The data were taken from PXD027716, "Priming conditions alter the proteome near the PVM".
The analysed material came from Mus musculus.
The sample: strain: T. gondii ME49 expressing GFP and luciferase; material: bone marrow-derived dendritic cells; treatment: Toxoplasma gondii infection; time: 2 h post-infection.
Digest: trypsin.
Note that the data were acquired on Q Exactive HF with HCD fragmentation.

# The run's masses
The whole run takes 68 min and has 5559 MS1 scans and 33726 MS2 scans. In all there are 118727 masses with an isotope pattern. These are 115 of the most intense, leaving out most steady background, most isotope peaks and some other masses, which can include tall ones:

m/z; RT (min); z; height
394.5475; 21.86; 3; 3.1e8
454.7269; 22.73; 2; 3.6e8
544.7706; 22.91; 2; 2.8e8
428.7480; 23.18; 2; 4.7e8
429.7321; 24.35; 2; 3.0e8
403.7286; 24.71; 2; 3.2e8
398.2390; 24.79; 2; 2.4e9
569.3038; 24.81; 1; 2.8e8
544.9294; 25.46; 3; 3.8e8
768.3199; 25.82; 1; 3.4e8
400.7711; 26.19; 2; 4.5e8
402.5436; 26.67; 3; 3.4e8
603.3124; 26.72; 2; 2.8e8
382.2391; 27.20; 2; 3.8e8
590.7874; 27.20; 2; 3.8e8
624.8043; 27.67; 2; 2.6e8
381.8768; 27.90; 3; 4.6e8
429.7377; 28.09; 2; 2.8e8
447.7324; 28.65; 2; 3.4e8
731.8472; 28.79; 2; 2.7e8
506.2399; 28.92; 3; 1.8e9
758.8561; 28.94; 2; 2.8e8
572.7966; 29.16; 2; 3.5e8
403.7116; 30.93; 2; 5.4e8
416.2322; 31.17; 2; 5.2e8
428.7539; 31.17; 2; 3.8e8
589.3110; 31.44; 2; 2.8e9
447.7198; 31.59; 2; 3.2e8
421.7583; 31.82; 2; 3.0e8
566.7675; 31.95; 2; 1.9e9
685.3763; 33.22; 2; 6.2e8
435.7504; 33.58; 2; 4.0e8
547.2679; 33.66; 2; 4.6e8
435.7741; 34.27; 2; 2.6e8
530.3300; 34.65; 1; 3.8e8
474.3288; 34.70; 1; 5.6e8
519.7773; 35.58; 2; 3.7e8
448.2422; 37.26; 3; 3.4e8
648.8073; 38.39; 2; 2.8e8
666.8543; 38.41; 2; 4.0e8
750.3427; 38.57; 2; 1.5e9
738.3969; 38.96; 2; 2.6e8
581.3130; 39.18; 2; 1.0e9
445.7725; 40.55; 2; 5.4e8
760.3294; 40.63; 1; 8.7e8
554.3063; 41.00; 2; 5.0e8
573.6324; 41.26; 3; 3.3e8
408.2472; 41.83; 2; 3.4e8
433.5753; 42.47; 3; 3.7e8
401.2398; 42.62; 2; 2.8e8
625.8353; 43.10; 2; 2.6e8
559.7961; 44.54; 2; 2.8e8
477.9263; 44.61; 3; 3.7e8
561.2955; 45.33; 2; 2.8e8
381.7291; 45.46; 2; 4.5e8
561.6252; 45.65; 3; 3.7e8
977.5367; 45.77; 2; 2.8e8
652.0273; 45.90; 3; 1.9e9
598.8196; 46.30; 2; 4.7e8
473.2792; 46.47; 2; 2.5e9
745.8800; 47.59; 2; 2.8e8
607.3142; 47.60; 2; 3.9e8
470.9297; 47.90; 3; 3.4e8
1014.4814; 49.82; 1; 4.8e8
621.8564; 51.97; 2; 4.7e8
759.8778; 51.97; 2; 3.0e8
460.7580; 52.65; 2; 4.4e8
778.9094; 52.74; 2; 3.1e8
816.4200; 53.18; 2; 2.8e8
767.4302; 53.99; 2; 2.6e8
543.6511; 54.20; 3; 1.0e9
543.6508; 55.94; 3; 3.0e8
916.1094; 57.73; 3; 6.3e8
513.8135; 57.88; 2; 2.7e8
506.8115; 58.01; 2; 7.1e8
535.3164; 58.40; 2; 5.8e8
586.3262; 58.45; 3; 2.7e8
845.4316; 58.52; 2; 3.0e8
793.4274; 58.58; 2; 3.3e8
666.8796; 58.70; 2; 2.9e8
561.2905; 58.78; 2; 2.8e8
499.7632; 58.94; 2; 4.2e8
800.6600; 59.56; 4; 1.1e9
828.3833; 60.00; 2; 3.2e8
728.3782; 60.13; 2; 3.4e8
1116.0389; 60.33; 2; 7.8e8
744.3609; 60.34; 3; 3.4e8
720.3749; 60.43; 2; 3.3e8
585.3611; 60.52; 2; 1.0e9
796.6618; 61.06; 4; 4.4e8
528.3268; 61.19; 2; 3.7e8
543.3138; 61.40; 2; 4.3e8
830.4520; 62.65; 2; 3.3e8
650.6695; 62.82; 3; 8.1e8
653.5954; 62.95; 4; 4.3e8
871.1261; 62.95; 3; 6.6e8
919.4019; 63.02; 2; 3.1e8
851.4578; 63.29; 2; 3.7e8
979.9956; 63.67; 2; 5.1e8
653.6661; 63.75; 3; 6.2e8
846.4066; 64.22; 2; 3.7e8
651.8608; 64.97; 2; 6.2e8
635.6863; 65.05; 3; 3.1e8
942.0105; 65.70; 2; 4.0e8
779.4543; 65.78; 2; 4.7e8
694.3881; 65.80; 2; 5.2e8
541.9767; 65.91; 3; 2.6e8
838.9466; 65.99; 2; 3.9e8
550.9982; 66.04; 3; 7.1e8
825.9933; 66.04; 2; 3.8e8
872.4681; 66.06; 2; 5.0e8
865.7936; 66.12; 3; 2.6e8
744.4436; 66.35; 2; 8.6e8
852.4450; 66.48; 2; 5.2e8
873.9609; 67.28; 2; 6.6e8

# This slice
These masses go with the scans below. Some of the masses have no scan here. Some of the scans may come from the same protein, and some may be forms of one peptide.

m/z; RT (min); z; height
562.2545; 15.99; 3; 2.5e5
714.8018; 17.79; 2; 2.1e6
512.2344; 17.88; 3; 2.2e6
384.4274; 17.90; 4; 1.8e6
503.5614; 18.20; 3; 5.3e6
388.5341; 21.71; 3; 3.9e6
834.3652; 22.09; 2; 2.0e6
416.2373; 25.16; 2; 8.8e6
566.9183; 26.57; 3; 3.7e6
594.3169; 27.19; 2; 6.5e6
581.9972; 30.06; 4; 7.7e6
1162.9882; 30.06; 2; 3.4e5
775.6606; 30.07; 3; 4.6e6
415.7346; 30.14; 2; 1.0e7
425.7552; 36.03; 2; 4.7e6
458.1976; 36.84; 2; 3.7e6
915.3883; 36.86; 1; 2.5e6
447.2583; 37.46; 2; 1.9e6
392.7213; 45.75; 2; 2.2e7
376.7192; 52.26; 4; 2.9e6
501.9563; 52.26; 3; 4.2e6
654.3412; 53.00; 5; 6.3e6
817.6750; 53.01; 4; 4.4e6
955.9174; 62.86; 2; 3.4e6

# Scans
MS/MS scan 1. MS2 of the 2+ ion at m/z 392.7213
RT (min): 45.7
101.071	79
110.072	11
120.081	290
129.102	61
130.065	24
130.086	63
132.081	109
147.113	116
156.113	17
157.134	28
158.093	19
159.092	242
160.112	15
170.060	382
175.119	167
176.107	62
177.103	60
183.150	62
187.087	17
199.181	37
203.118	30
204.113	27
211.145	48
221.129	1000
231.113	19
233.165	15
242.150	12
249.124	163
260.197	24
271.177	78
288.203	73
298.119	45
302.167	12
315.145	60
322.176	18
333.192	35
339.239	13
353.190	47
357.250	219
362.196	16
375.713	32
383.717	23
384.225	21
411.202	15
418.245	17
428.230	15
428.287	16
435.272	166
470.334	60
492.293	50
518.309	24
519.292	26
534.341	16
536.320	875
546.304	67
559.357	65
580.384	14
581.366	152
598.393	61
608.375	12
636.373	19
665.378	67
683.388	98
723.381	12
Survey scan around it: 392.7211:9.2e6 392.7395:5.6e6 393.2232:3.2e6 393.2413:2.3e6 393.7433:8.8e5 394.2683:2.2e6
Candidate peptides: no peptide assigned

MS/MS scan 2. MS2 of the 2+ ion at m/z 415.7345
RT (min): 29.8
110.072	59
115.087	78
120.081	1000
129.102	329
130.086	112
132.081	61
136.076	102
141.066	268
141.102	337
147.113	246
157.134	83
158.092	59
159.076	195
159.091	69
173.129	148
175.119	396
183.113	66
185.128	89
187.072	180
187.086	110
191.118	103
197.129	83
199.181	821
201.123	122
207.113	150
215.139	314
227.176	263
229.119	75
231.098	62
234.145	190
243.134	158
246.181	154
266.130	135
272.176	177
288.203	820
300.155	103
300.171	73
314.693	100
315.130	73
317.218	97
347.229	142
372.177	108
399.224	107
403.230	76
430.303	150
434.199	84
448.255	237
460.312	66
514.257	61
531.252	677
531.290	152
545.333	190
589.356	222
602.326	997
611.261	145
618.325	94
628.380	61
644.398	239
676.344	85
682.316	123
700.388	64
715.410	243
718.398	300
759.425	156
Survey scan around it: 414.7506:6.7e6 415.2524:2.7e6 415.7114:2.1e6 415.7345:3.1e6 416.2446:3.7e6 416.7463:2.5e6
Candidate peptides:
* ADVDLAVK | 0.90
Source protein: Aldehyde dehydrogenase X, mitochondrial (Aldh1b1, Q9CZS1)
Ion assignments:
- y_1-H2O, 129.10
- y_1-NH3, 130.09
- y_1, 147.11
- a_2, 159.08
- b_2, 187.07
- y_2, 246.18
- y_3, 317.22
- y_4, 430.30
- y_5, 545.33
- y_6, 644.40
- y_7, 759.43

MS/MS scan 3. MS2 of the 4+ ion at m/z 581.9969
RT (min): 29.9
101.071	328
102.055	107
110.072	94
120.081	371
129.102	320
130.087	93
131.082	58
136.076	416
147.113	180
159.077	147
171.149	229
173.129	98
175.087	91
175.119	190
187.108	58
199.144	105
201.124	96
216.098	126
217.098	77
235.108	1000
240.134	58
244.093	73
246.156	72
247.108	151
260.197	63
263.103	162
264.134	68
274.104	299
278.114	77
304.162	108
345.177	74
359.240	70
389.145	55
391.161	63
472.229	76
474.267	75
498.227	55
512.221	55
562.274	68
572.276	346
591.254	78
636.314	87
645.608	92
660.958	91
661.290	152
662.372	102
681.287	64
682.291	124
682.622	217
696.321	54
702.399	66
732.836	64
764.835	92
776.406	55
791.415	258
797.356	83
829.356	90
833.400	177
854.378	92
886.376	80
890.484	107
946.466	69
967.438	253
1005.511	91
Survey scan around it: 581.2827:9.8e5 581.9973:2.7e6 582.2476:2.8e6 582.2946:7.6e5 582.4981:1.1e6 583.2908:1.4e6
Candidate peptides:
* DFQYNEEEM[Oxidation]KADKEEM[Oxidation]TR | 0.99
Source protein: V-type proton ATPase subunit C 1 (Atp6v1c1, Q9Z1G3)
Ion assignments:
- Q immonium, 101.07
- E immonium, 102.06
- F immonium, 120.08
- Y immonium, 136.08
- y_1, 175.12
- a_2, 235.11
- b_2, 263.10
- b_3, 391.16
- y_8 2+, 498.23
- y_9 2+, 562.27
- y_14 3+, 591.25
- y_15 3+, 645.61
- y_5, 681.29
- y_12-CH4SO 2+, 732.84
- y_12 2+, 764.84
- y_13-CH4SO 2+, 797.36
- y_13 2+, 829.36
- y_14-CH4SO 2+, 854.38
- y_14 2+, 886.38

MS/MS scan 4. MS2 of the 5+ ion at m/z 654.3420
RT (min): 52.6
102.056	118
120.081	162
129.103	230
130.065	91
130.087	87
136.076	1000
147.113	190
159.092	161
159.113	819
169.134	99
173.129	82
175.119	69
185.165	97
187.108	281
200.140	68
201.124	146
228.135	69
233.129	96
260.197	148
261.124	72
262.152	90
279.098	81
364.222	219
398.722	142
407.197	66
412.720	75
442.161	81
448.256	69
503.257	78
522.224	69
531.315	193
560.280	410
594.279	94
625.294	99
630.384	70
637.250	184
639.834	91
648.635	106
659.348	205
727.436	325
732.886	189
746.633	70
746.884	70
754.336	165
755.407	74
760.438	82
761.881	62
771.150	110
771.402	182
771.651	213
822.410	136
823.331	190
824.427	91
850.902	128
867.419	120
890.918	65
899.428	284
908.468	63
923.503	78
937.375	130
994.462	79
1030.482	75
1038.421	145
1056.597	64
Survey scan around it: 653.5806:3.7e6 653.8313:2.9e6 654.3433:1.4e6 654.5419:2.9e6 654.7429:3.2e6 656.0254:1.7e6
Candidate peptides:
* SVVLM[Oxidation]SHLGRPDGVPM[Oxidation]PDKYSLEPVAAELK | 0.90
Source protein: Phosphoglycerate kinase 1 (Pgk1, P09411)
Ion assignments:
- E immonium, 102.06
- y_1-H2O, 129.10
- y_1-NH3, 130.09
- Y immonium, 136.08
- y_1, 147.11
- a_2, 159.11
- b_2, 187.11
- y_2, 260.20
- y_7 2+, 364.22
- y_5, 531.32
- y_6, 630.38
- y_7, 727.44
- b_14 2+, 732.89
- y_10, 1056.60

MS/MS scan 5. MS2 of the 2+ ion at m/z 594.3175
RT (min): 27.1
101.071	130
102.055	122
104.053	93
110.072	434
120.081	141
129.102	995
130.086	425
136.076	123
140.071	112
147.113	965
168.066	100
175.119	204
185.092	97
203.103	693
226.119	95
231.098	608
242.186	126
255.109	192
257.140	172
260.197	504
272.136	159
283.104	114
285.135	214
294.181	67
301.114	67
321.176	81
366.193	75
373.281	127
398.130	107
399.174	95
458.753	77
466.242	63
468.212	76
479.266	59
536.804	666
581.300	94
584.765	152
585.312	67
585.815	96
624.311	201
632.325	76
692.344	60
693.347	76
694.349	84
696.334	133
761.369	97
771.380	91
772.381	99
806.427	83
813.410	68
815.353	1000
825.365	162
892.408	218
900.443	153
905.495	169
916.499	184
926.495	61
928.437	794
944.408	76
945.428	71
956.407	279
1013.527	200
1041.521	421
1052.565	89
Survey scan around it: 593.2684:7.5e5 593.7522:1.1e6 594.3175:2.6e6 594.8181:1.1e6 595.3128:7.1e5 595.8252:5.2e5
Candidate peptides:
* DRPETSEILK | 0.99
Source protein: Interferon-induced, double-stranded RNA-activated protein kinase (Eif2ak2, Q03963)
Ion assignments:
- E immonium, 102.06
- y_1-H2O, 129.10
- y_1-NH3, 130.09
- y_1, 147.11
- y_2-H2O, 242.19
- b_2-NH3, 255.11
- y_2, 260.20
- b_2, 272.14
- y_3, 373.28
- b_7-H2O 2+, 399.17
- y_8 2+, 458.75
- y_9 2+, 536.80
- precursor-H2O 2+, 585.31
- precursor-H2O 2+ 13C, 585.82
- b_7, 815.35
- a_8, 900.44
- y_8, 916.50
- b_8, 928.44
- a_9, 1013.53
- b_9, 1041.52
Looks chimeric with: TEMEDLM[Oxidation]SSK, 2+, precursor 593.75. Ions: b_2 231.10, y_3 321.18, y_4 468.21, y_5 581.30, y_7 825.37, y_8 956.41

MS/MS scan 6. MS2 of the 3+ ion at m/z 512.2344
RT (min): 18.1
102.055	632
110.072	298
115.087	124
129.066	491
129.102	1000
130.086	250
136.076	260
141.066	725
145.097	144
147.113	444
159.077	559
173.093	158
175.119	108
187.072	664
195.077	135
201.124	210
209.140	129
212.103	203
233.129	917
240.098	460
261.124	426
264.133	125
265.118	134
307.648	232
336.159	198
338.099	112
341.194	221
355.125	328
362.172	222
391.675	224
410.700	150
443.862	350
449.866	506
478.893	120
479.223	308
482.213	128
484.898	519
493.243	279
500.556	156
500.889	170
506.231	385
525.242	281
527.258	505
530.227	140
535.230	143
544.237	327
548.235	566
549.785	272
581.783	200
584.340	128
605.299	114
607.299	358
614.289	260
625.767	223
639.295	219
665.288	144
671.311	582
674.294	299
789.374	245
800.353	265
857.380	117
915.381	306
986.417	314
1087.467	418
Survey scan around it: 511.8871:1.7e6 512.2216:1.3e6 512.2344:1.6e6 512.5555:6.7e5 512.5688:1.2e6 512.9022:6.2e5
Candidate peptides:
* EQDIKDHDM[Oxidation]M[Oxidation]LK | 0.90
Source protein: Guanylate-binding protein 6 (Gbp6, A0A0G2JDV3)
Ion assignments:
- a_1, 102.06
- H immonium, 110.07
- y_1-H2O, 129.10
- y_1-NH3, 130.09
- y_1, 147.11
- b_2-H2O, 240.10
- b_3-H2O, 355.13
- b_8-H2O 2+, 482.21
- y_8-CH4SO 2+, 493.24
- precursor-H2O 3+, 506.23
- y_8 2+, 525.24
- y_9-CH4SO 2+, 549.79
- y_9 2+, 581.78
- y_5-CH4SO, 605.30
- y_10-CH4SO 2+, 607.30
- y_10 2+, 639.30
- y_7-CH4SO, 857.38
Looks chimeric with: ADPYTADEGSGEGHK, 3+, precursor 511.89. Ions: b_2 187.07, y_3 341.19, y_5 527.26, b_5 548.24, y_6 614.29, y_7 671.31, y_8 800.35, y_9 915.38, y_10 986.42, y_11 1087.47

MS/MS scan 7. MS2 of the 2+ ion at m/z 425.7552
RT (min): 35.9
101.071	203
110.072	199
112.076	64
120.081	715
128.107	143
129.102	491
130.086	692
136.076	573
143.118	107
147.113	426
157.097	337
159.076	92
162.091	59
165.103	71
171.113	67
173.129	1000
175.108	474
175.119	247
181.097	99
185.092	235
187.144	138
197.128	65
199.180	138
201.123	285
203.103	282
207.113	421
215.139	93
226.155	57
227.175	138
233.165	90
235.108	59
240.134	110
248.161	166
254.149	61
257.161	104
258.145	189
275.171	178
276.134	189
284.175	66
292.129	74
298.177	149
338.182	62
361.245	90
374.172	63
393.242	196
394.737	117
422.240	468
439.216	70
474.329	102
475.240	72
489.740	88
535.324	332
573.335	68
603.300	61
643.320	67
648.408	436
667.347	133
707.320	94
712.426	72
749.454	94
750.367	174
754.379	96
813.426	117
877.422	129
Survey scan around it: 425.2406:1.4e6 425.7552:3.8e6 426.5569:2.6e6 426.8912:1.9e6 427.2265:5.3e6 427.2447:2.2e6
Candidate peptides:
* TTLIFQK | 0.99
Source protein: Proto-oncogene c-Rel (Rel, P15307)
Ion assignments:
- Q immonium, 101.07
- F immonium, 120.08
- y_1-H2O, 129.10
- y_1-NH3, 130.09
- y_1, 147.11
- a_2, 175.11
- b_2-H2O, 185.09
- b_2, 203.10
- y_2-H2O, 257.16
- y_2-NH3, 258.15
- y_2, 275.17
- b_3-H2O, 298.18
- y_3, 422.24
- y_4, 535.32
- y_5, 648.41
- y_6, 749.45

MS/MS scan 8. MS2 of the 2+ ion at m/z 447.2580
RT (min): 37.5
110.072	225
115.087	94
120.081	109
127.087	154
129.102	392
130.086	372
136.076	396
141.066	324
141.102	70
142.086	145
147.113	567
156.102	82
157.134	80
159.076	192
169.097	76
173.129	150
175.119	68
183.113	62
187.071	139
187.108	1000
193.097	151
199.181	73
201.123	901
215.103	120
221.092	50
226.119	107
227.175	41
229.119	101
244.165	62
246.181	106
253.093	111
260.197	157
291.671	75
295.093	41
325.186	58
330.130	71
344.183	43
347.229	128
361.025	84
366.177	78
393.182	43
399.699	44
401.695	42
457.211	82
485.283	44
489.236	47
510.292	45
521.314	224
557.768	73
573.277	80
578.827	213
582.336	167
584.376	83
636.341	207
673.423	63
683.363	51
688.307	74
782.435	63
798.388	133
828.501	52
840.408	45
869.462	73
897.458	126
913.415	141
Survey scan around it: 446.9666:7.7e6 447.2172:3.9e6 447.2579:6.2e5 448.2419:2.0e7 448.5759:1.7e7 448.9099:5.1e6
Candidate peptides:
* GYATALIGK | 0.55
Source protein: Steryl-sulfatase (Sts, P50427), if the peptide is right
Ion assignments:
- y_1-H2O, 129.10
- y_1-NH3, 130.09
- Y immonium, 136.08
- y_1, 147.11
- y_2-NH3, 187.11
- a_2, 193.10
- b_2, 221.09
- b_4, 393.18
- y_6-H2O, 584.38
- y_7, 673.42

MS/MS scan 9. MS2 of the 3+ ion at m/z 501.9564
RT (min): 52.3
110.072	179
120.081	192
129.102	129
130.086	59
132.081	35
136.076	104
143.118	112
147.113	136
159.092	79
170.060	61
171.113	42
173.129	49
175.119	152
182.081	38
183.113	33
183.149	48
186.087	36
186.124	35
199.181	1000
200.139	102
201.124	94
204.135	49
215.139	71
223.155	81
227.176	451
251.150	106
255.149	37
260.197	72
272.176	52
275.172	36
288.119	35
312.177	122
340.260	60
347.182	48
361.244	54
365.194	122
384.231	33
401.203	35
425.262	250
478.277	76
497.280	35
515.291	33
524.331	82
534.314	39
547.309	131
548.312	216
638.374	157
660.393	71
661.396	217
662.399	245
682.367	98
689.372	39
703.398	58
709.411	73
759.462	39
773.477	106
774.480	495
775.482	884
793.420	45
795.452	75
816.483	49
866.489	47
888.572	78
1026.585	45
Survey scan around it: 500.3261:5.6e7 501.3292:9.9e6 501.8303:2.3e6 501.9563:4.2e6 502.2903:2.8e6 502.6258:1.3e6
Candidate peptides:
* NIHIFGLANVLHR | 0.99
Source protein: Deubiquitinating protein VCPIP1 (Vcpip1, Q8CDG3)
Ion assignments:
- H immonium, 110.07
- F immonium, 120.08
- y_1, 175.12
- a_2, 200.14
- y_2, 312.18
- b_3-H2O, 347.18
- b_3, 365.19
- y_3, 425.26
- b_4, 478.28
- y_4, 524.33
- y_5, 638.37
- b_6, 682.37
- y_6, 709.41
- b_7, 795.45
- b_8, 866.49
- y_9, 1026.59

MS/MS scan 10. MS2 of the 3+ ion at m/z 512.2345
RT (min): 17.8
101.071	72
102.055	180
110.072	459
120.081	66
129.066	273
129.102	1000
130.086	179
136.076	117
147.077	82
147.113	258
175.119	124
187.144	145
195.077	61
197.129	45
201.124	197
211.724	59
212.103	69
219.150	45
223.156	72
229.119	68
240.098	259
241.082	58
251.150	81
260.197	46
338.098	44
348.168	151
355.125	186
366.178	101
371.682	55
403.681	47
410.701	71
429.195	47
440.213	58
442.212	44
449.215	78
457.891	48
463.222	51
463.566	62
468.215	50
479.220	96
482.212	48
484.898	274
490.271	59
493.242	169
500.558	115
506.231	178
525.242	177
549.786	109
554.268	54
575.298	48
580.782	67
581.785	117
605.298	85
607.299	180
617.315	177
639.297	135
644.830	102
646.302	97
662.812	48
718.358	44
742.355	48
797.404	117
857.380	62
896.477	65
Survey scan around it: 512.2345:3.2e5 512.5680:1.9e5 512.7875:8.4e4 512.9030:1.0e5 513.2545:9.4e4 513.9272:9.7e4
The same precursor as scan 6 and at about the same time. Shared peaks include scan 6's y_1, y_8 2+, y_9 2+ and y_10 2+.
Candidate peptides:
* EQDIKDHDM[Oxidation]M[Oxidation]LK | 0.99
Source protein: Guanylate-binding protein 6 (Gbp6, A0A0G2JDV3)
Ion assignments:
- Q immonium, 101.07
- a_1, 102.06
- H immonium, 110.07
- y_1-H2O, 129.10
- y_1-NH3, 130.09
- y_1, 147.11
- b_2-H2O, 240.10
- b_2-NH3, 241.08
- y_2, 260.20
- b_3-H2O, 355.13
- y_6-CH4SO 2+, 371.68
- y_6 2+, 403.68
- b_8-H2O 2+, 482.21
- y_4-CH4SO, 490.27
- y_8-CH4SO 2+, 493.24
- precursor-H2O 3+, 506.23
- y_8 2+, 525.24
- y_9-CH4SO 2+, 549.79
- y_4, 554.27
- y_9 2+, 581.79
- y_5-CH4SO, 605.30
- y_10-CH4SO 2+, 607.30
- y_10 2+, 639.30
- y_6-CH4SO, 742.36
- y_7-CH4SO, 857.38

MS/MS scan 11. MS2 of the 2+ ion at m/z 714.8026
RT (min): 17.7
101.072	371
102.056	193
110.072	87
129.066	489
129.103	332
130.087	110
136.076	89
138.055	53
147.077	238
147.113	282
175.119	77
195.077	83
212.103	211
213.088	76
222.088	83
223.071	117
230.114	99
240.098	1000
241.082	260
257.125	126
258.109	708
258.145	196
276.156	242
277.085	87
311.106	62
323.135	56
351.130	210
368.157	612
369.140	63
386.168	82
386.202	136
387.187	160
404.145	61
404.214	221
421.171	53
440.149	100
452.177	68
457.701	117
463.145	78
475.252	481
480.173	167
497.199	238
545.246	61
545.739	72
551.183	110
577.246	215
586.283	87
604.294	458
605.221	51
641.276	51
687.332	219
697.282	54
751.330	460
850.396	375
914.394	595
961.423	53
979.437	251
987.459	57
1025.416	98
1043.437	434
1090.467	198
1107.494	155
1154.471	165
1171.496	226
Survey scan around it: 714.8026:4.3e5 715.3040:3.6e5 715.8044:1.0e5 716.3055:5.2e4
Candidate peptides:
* EQQEYM[Oxidation]EAQEK | 0.99
Source protein: Guanylate-binding protein 6 (Gbp6, A0A0G2JDV3)
Ion assignments:
- Q immonium, 101.07
- a_1, 102.06
- y_1-H2O, 129.10
- y_1-NH3, 130.09
- Y immonium, 136.08
- y_1, 147.11
- a_2, 230.11
- b_2-H2O, 240.10
- b_2-NH3, 241.08
- int(QQ), 257.13
- b_2, 258.11
- y_2-H2O, 258.15
- y_2, 276.16
- int(M[Oxidation]E), 277.09
- int(YM[Oxidation]), 311.11
- b_3-H2O, 368.16
- b_3-NH3, 369.14
- b_3, 386.17
- y_3-H2O, 386.20
- y_3-NH3, 387.19
- y_3, 404.21
- int(QEY), 421.17
- int(EYM[Oxidation]), 440.15
- y_7 2+, 457.70
- y_4, 475.25
- b_4-H2O, 497.20
- y_9-H2O 2+, 577.25
- y_5-H2O, 586.28
- y_5, 604.29
- y_10-H2O 2+, 641.28
- y_6-CH4SO, 687.33
- y_6, 751.33
- y_7-CH4SO, 850.40
- y_7, 914.39
- y_8-CH4SO, 979.44
- y_8, 1043.44
- y_9-CH4SO, 1107.49
- y_9-NH3, 1154.47
- y_9, 1171.50

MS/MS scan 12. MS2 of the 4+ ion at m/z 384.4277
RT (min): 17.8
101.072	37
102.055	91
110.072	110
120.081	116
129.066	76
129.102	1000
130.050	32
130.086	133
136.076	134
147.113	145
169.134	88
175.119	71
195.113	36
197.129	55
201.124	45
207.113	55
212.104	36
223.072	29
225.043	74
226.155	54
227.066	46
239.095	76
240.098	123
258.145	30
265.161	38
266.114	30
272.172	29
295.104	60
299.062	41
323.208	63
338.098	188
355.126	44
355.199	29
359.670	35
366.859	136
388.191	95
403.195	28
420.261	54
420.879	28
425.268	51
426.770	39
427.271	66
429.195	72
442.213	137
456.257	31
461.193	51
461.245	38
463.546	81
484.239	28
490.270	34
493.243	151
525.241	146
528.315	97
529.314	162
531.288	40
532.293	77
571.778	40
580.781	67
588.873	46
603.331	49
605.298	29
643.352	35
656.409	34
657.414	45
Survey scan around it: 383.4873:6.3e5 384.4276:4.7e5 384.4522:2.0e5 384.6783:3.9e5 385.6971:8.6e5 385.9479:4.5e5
Candidate peptides:
* EQDIKDHDM[Oxidation]M[Oxidation]LK | 0.90
Source protein: Guanylate-binding protein 6 (Gbp6, A0A0G2JDV3)
Ion assignments:
- Q immonium, 101.07
- a_1, 102.06
- H immonium, 110.07
- y_1-H2O, 129.10
- y_1-NH3, 130.09
- y_1, 147.11
- b_2-H2O, 240.10
- b_3-H2O, 355.13
- y_9 3+, 388.19
- y_7-CH4SO 2+, 429.20
- y_7 2+, 461.19
- y_4-CH4SO, 490.27
- y_8-CH4SO 2+, 493.24
- y_8 2+, 525.24
- y_5-CH4SO, 605.30

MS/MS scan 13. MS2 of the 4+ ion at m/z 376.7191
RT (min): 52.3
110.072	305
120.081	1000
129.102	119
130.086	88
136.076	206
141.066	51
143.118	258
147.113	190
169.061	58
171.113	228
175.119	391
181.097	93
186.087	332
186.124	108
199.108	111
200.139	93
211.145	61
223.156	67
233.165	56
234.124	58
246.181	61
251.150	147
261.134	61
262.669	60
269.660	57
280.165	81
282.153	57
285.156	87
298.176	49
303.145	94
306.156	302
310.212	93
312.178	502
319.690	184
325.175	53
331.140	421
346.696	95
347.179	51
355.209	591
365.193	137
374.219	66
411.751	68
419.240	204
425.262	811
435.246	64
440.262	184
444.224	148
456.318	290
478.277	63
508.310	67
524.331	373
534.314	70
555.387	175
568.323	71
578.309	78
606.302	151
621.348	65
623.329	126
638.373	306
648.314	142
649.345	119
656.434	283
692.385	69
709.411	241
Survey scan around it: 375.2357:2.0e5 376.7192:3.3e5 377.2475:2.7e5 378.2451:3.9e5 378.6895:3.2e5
Same neutral mass as scan 9, in a different charge state and at about the same time. Shared peaks include that scan's b_3, b_4, y_1, y_2, y_3, y_4, y_5 and y_6.
Candidate peptides:
* NIHIFGLANVLHR | 0.99
Source protein: Deubiquitinating protein VCPIP1 (Vcpip1, Q8CDG3)
Ion assignments:
- H immonium, 110.07
- F immonium, 120.08
- int(GL-CO), 143.12
- int(GL), 171.11
- y_1, 175.12
- int(AN), 186.09
- a_2, 200.14
- int(IH-CO), 223.16
- int(IH), 251.15
- y_4 2+, 262.67
- int(ANV), 285.16
- y_2, 312.18
- y_5 2+, 319.69
- y_6-NH3 2+, 346.70
- b_3-H2O, 347.18
- y_6 2+, 355.21
- b_3, 365.19
- y_7 2+, 411.75
- y_3, 425.26
- y_8 2+, 440.26
- b_4, 478.28
- y_4, 524.33
- y_5-NH3, 621.35
- y_5, 638.37
- y_6-NH3, 692.39
- y_6, 709.41

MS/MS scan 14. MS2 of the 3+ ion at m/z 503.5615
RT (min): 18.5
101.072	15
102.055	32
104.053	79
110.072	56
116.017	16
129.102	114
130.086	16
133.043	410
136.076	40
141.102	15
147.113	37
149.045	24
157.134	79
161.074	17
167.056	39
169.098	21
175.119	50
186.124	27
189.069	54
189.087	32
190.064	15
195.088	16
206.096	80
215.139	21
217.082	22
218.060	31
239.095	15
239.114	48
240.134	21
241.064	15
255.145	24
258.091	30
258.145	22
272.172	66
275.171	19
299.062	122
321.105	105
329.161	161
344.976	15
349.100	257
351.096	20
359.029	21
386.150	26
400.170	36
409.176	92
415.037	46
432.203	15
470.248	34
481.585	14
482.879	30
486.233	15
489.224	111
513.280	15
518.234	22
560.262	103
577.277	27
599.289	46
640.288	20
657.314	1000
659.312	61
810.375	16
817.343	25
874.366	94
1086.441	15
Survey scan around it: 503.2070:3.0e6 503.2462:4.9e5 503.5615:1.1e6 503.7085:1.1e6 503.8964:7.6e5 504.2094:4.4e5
Candidate peptides:
* SEEKPM[Oxidation]DVSAM[Oxidation]PR | 0.90
Source protein: Centrosomal protein of 170 kDa (Cep170, Q6A065)
Ion assignments:
- E immonium, 102.06
- M immonium, 104.05
- y_1, 175.12
- a_2, 189.09
- b_2, 217.08
- y_2-NH3, 255.15
- y_2, 272.17
- y_9-CH4SO 2+, 486.23
- y_5-CH4SO, 513.28
- y_9 2+, 518.23
- y_5, 577.28
Looks chimeric with: MGC[Carbamidomethyl]PAGC[Carbamidomethyl]PR, 2+, precursor 503.21. Ions: b_2 189.07, b_3 349.10, y_3 432.20, y_4 489.22, y_5 560.26, y_6 657.31, y_7 817.34, y_8 874.37

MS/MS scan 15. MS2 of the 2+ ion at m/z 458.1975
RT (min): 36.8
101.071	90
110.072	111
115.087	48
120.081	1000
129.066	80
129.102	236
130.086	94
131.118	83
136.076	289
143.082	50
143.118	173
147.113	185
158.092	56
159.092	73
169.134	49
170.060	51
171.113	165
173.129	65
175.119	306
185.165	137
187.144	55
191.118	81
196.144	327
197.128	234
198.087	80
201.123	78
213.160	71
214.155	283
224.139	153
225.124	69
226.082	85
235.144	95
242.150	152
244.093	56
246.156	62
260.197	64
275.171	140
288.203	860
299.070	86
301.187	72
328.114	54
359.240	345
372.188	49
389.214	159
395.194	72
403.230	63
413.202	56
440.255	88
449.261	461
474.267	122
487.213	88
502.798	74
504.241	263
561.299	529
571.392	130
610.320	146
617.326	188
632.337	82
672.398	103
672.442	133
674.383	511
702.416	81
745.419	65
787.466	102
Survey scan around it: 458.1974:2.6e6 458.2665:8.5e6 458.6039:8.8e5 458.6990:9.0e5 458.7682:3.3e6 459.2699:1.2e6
Candidate peptides:
* FC[Trioxidation]LDNGAK | 0.90
Source protein: Phosphoglycerate kinase 1 (Pgk1, P09411)
Ion assignments:
- F immonium, 120.08
- y_1-H2O, 129.10
- y_1-NH3, 130.09
- y_1, 147.11
- y_2-NH3, 201.12
- y_3, 275.17
- b_2, 299.07
- y_4-NH3, 372.19
- y_4, 389.21
- y_5-NH3, 487.21
- y_5, 504.24
- y_6, 617.33

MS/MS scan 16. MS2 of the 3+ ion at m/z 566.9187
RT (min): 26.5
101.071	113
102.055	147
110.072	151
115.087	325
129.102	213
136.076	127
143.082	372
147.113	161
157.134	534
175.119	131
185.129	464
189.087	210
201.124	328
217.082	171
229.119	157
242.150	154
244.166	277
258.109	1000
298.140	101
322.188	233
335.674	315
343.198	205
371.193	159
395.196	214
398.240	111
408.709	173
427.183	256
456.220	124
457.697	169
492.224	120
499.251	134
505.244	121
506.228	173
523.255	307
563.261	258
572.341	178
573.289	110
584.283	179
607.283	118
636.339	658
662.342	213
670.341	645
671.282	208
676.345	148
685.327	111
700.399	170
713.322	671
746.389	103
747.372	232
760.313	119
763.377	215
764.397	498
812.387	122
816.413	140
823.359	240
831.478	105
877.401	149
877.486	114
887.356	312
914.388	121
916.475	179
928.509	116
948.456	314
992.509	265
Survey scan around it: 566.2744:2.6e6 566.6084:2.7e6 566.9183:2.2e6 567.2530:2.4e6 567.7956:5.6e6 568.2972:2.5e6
Candidate peptides:
* RPSDQEVSESM[Oxidation]DFR | 0.90
Source protein: Proto-oncogene c-Rel (Rel, P15307)
Ion assignments:
- Q immonium, 101.07
- E immonium, 102.06
- y_1, 175.12
- y_2, 322.19
- b_4, 456.22
- b_9-NH3 2+, 506.23
- b_5, 584.28
- y_5-CH4SO, 607.28
- y_5, 671.28
- a_6, 685.33
- b_6, 713.32
- b_7, 812.39
- y_7-CH4SO, 823.36
- y_7, 887.36
Looks chimeric with: AADLQIQM[Oxidation]TK, 2+, precursor 567.80. Ions: b_2 143.08, y_1 147.11, b_3 258.11, b_4 371.19, y_3 395.20, b_5 499.25, y_4 523.26, y_5 636.34, y_6 764.40, y_7 877.49, y_8 992.51

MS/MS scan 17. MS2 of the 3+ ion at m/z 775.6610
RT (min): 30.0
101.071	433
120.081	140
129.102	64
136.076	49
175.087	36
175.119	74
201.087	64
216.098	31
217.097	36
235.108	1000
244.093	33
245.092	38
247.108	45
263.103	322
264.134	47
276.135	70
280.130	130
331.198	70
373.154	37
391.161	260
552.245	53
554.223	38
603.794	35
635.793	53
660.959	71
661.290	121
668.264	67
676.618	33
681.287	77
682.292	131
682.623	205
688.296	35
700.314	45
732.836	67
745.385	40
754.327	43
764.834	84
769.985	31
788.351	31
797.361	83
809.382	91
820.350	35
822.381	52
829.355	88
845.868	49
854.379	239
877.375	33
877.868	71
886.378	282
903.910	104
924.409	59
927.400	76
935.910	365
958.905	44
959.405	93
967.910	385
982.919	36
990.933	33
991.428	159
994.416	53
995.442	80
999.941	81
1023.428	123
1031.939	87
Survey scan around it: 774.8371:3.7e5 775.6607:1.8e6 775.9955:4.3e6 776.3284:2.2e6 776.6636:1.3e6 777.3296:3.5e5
Same neutral mass as scan 3, at another charge and at about the same time. The peaks in common include that scan's b_2, b_3, y_1, y_5, y_12 2+, y_13 2+ and y_14 2+.
Candidate peptides:
* DFQYNEEEM[Oxidation]KADKEEM[Oxidation]TR | 0.99
Source protein: V-type proton ATPase subunit C 1 (Atp6v1c1, Q9Z1G3)
Ion assignments:
- Q immonium, 101.07
- F immonium, 120.08
- Y immonium, 136.08
- y_1, 175.12
- int(NE-CO), 216.10
- a_2, 235.11
- int(NE), 244.09
- b_2-H2O, 245.09
- b_2, 263.10
- int(FQ), 276.14
- b_3-H2O, 373.15
- b_3, 391.16
- y_4, 552.25
- b_4, 554.22
- y_10-CH4SO 2+, 603.79
- y_10 2+, 635.79
- b_5, 668.26
- y_5, 681.29
- y_16 3+, 688.30
- y_11 2+, 700.31
- y_12-CH4SO 2+, 732.84
- y_6-CH4SO, 745.39
- precursor-CH4SO 3+, 754.33
- y_12 2+, 764.83
- precursor-NH3 3+, 769.99
- y_13-CH4SO 2+, 797.36
- y_6, 809.38
- y_13-H2O 2+, 820.35
- y_13 2+, 829.36
- y_14-CH4SO 2+, 854.38
- y_14-H2O 2+, 877.38
- y_14-NH3 2+, 877.87
- y_14 2+, 886.38
- y_7, 924.41
- y_15-CH4SO 2+, 935.91
- y_15-H2O 2+, 958.91
- y_15-NH3 2+, 959.41
- y_15 2+, 967.91
- y_8, 995.44
- y_16-CH4SO 2+, 999.94
- y_16-NH3 2+, 1023.43
- y_16 2+, 1031.94

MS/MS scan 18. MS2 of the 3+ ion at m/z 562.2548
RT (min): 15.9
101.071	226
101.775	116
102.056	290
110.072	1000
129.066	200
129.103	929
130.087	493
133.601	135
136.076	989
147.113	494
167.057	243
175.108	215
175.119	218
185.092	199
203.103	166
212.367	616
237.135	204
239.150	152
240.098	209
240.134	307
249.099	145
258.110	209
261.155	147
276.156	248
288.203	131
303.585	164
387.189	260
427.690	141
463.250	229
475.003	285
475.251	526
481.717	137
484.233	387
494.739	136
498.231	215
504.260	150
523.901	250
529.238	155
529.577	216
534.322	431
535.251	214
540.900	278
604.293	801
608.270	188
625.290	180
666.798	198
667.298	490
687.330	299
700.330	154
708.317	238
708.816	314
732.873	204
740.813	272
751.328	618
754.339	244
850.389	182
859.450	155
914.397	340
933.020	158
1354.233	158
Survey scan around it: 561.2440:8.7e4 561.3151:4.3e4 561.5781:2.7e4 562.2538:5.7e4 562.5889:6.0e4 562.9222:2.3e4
Compared with scan 11, the neutral mass is about 256.15 Da heavier. Shared peaks include scan 11's y_1, y_2, y_4, y_5, y_6 and y_7.
Candidate peptides:
* QKEQQEYM[Oxidation]EAQEK | 0.99
Source protein: Guanylate-binding protein 6 (Gbp6, A0A0G2JDV3)
Ion assignments:
- a_1, 101.07
- E immonium, 102.06
- y_1-H2O, 129.10
- y_1-NH3, 130.09
- Y immonium, 136.08
- y_1, 147.11
- b_3-NH3 2+, 185.09
- b_2-H2O, 239.15
- b_2-NH3, 240.13
- y_2, 276.16
- y_3-NH3, 387.19
- y_4, 475.25
- y_5, 604.29
- b_5-NH3, 625.29
- y_6-CH4SO, 687.33
- y_6, 751.33
- b_6-NH3, 754.34
- y_7-CH4SO, 850.39
- y_7, 914.40

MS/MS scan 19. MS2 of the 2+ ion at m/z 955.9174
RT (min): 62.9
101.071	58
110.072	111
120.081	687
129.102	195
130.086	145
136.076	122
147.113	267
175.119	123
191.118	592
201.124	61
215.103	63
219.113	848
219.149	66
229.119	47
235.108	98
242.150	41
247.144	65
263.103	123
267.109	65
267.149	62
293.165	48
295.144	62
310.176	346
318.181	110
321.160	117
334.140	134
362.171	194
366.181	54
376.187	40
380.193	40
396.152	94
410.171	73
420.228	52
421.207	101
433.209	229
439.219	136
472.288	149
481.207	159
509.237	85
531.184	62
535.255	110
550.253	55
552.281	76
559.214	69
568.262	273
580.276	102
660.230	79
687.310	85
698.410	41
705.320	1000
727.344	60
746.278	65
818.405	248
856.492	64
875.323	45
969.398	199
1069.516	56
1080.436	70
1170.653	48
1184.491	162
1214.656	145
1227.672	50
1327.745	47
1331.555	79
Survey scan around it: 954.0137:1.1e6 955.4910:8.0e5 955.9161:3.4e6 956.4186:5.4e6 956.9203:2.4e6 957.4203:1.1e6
Candidate peptides: no confident match

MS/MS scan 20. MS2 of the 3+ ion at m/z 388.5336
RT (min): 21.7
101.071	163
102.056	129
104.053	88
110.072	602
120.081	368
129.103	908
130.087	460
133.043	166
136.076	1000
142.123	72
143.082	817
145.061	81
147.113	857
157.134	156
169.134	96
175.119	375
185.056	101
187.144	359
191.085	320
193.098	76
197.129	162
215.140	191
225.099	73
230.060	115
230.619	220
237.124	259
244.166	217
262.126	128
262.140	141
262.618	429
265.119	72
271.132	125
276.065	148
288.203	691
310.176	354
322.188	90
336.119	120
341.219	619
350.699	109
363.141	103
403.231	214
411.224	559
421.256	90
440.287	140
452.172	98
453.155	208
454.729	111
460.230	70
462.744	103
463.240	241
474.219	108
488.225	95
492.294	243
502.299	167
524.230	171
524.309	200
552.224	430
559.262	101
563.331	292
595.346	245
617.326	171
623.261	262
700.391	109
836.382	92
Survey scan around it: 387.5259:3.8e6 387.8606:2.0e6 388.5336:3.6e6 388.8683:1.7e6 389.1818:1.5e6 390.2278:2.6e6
Candidate peptides:
* QM[Oxidation]HGVAITYK | 0.99
Source protein: Interferon-induced, double-stranded RNA-activated protein kinase (Eif2ak2, Q03963)
Ion assignments:
- a_1, 101.07
- M immonium, 104.05
- H immonium, 110.07
- y_1-H2O, 129.10
- y_1-NH3, 130.09
- Y immonium, 136.08
- y_1, 147.11
- y_2, 310.18
- int(GVAI), 341.22
- y_3, 411.22
- b_4-H2O, 452.17
- b_4-NH3, 453.16
- y_4, 524.31
- b_5-NH3, 552.22
- y_5, 595.35
- b_6-NH3, 623.26
Looks chimeric with: SMQNHAAVFR, 3+, precursor 387.53. Ions: y_1 175.12, y_2 322.19, y_3 421.26, y_4 492.29, y_5 563.33, y_6 700.39

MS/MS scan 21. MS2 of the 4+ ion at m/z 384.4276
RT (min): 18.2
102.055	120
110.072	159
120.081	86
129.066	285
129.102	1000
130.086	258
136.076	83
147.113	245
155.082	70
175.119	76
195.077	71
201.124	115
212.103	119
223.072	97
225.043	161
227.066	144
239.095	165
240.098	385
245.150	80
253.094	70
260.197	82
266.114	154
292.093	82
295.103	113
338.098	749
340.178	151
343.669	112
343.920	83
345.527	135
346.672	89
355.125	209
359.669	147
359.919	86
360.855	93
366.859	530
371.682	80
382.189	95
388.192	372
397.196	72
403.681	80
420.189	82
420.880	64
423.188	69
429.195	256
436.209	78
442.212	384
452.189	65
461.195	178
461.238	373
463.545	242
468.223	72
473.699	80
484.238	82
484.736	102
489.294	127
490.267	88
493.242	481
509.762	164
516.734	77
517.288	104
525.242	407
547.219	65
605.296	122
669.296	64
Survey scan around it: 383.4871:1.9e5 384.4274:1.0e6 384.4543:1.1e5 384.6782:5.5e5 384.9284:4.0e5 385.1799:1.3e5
The same neutral mass as scan 10, at another charge and at about the same time. The peaks in common include scan 10's y_1, y_2, y_6 2+ and y_8 2+.
Candidate peptides:
* EQDIKDHDM[Oxidation]M[Oxidation]LK | 0.99
Source protein: Guanylate-binding protein 6 (Gbp6, A0A0G2JDV3)
Ion assignments:
- a_1, 102.06
- H immonium, 110.07
- y_1-H2O, 129.10
- y_1-NH3, 130.09
- y_1, 147.11
- b_2-H2O, 240.10
- y_2, 260.20
- b_3-H2O, 355.13
- y_6-CH4SO 2+, 371.68
- y_9 3+, 388.19
- y_6 2+, 403.68
- y_7-CH4SO 2+, 429.20
- y_7-H2O 2+, 452.19
- y_7 2+, 461.20
- y_4-CH4SO, 490.27
- y_8-CH4SO 2+, 493.24
- y_8 2+, 525.24
- y_5-CH4SO, 605.30
- y_5, 669.30

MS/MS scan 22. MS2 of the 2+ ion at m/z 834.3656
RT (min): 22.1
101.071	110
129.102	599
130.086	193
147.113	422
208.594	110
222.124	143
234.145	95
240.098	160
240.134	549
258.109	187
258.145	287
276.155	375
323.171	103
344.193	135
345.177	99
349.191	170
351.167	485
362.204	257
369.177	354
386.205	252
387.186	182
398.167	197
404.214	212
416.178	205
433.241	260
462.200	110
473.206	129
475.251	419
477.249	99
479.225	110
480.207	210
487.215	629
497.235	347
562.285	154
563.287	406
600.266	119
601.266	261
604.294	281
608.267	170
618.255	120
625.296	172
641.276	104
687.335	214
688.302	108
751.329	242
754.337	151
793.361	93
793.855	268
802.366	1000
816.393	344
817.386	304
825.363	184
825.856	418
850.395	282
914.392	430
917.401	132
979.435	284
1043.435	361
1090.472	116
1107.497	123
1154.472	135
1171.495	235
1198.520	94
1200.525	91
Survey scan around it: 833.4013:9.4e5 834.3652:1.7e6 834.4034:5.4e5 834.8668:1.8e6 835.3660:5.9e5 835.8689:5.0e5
Compared with scan 18, this peptide measures about 17.03 Da lighter. Shared peaks include that scan's y_1, y_2, y_4, y_5, y_6 and y_7.
Candidate peptides:
* [Gln->pyro-Glu]-QKEQQEYM[Oxidation]EAQEK | 0.99
Source protein: Guanylate-binding protein 6 (Gbp6, A0A0G2JDV3)
Ion assignments:
- Q immonium, 101.07
- y_1-H2O, 129.10
- y_1-NH3, 130.09
- y_1, 147.11
- b_2-H2O, 222.12
- int(EQ-H2O), 240.10
- b_2, 240.13
- int(EQ), 258.11
- y_2-H2O, 258.15
- y_2, 276.16
- b_3-H2O, 351.17
- b_3, 369.18
- y_3-H2O, 386.21
- y_3-NH3, 387.19
- y_3, 404.21
- y_4, 475.25
- b_4-H2O, 479.23
- b_4-NH3, 480.21
- b_4, 497.24
- y_5, 604.29
- b_5-NH3, 608.27
- b_5, 625.30
- y_10-H2O 2+, 641.28
- y_6-CH4SO, 687.34
- y_6, 751.33
- b_6, 754.34
- precursor-CH4SO 2+, 802.37
- precursor-H2O 2+, 825.36
- precursor-NH3 2+, 825.86
- y_7-CH4SO, 850.40
- y_7, 914.39
- b_7, 917.40
- y_8-CH4SO, 979.44
- y_8, 1043.44
- y_9-CH4SO, 1107.50
- y_9-NH3, 1154.47
- y_9, 1171.50
- b_10-CH4SO, 1200.53

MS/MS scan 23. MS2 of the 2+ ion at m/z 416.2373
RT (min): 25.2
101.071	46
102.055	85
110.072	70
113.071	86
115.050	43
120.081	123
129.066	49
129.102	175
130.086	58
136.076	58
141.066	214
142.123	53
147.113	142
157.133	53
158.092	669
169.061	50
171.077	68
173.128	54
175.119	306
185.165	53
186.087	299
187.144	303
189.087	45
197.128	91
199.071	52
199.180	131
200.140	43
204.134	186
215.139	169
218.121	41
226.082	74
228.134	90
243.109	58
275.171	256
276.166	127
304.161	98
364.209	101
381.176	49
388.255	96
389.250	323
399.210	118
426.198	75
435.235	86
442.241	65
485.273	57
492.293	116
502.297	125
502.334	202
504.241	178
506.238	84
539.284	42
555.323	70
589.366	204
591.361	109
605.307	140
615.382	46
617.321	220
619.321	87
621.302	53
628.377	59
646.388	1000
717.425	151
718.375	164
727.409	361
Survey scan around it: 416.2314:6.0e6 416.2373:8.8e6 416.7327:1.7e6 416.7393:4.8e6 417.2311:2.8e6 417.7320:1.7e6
Candidate peptides:
* NAGSLLTR | 0.99
Source protein: V-type proton ATPase subunit C 1 (Atp6v1c1, Q9Z1G3)
Ion assignments:
- int(AG-CO), 101.07
- int(AG), 129.07
- a_2, 158.09
- b_2-NH3, 169.06
- y_1, 175.12
- b_2, 186.09
- int(LT-CO), 187.14
- int(LT-H2O), 197.13
- int(LT), 215.14
- b_3-NH3, 226.08
- b_3, 243.11
- y_2, 276.17
- y_3, 389.25
- b_5-NH3, 426.20
- y_4, 502.33
- b_6-NH3, 539.28
- y_5, 589.37
- y_6-H2O, 628.38
- y_6, 646.39
- y_7, 717.43

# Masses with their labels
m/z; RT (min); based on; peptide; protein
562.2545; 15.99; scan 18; QKEQQEYM[Oxidation]EAQEK; Gbp6
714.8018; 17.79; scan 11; EQQEYM[Oxidation]EAQEK; Gbp6
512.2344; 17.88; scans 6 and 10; EQDIKDHDM[Oxidation]M[Oxidation]LK; Gbp6
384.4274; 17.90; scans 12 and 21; EQDIKDHDM[Oxidation]M[Oxidation]LK; Gbp6
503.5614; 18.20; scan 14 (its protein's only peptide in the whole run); SEEKPM[Oxidation]DVSAM[Oxidation]PR; Cep170 (rests on one peptide)
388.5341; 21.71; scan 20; QM[Oxidation]HGVAITYK; Eif2ak2
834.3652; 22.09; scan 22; [Gln->pyro-Glu]-QKEQQEYM[Oxidation]EAQEK; Gbp6
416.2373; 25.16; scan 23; NAGSLLTR; Atp6v1c1
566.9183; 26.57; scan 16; RPSDQEVSESM[Oxidation]DFR; Rel
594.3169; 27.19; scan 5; DRPETSEILK; Eif2ak2
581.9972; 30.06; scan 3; DFQYNEEEM[Oxidation]KADKEEM[Oxidation]TR; Atp6v1c1
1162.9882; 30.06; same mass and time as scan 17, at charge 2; DFQYNEEEM[Oxidation]KADKEEM[Oxidation]TR; Atp6v1c1
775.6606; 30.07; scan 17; DFQYNEEEM[Oxidation]KADKEEM[Oxidation]TR; Atp6v1c1
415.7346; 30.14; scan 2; ADVDLAVK; Aldh1b1
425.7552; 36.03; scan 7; TTLIFQK; Rel
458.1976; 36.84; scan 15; FC[Trioxidation]LDNGAK; Pgk1
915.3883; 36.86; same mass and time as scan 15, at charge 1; FC[Trioxidation]LDNGAK; Pgk1
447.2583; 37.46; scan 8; GYATALIGK (uncertain); Sts, if the peptide is right
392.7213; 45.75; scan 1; unlabelled; -
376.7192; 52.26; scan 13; NIHIFGLANVLHR; Vcpip1
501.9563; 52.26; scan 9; NIHIFGLANVLHR; Vcpip1
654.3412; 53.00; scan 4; SVVLM[Oxidation]SHLGRPDGVPM[Oxidation]PDKYSLEPVAAELK; Pgk1
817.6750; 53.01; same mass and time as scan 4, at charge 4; SVVLM[Oxidation]SHLGRPDGVPM[Oxidation]PDKYSLEPVAAELK; Pgk1
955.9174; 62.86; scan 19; unlabelled; -

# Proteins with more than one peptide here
- Scans 3, 17 and 23: 2 peptides of V-type proton ATPase subunit C 1 (Atp6v1c1, Q9Z1G3). These scans cover residues 157-164 and 250-267 of its 382 residues.
- Scans 4 and 15: 2 peptides of Phosphoglycerate kinase 1 (Pgk1, P09411). These scans cover residues 49-86 of its 417 residues.
- Scans 5 and 20: 2 peptides of Interferon-induced, double-stranded RNA-activated protein kinase (Eif2ak2, Q03963). These scans cover residues 18-27 and 489-498 of its 515 residues.
- Scans 6, 10, 11, 12, 18, 21 and 22: 3 peptides of Guanylate-binding protein 6 (Gbp6, A0A0G2JDV3). These scans cover residues 505-517 and 535-546 of its 611 residues.
- Scans 7 and 16: 2 peptides of Proto-oncogene c-Rel (Rel, P15307). These scans cover residues 265-278 and 296-302 of its 587 residues.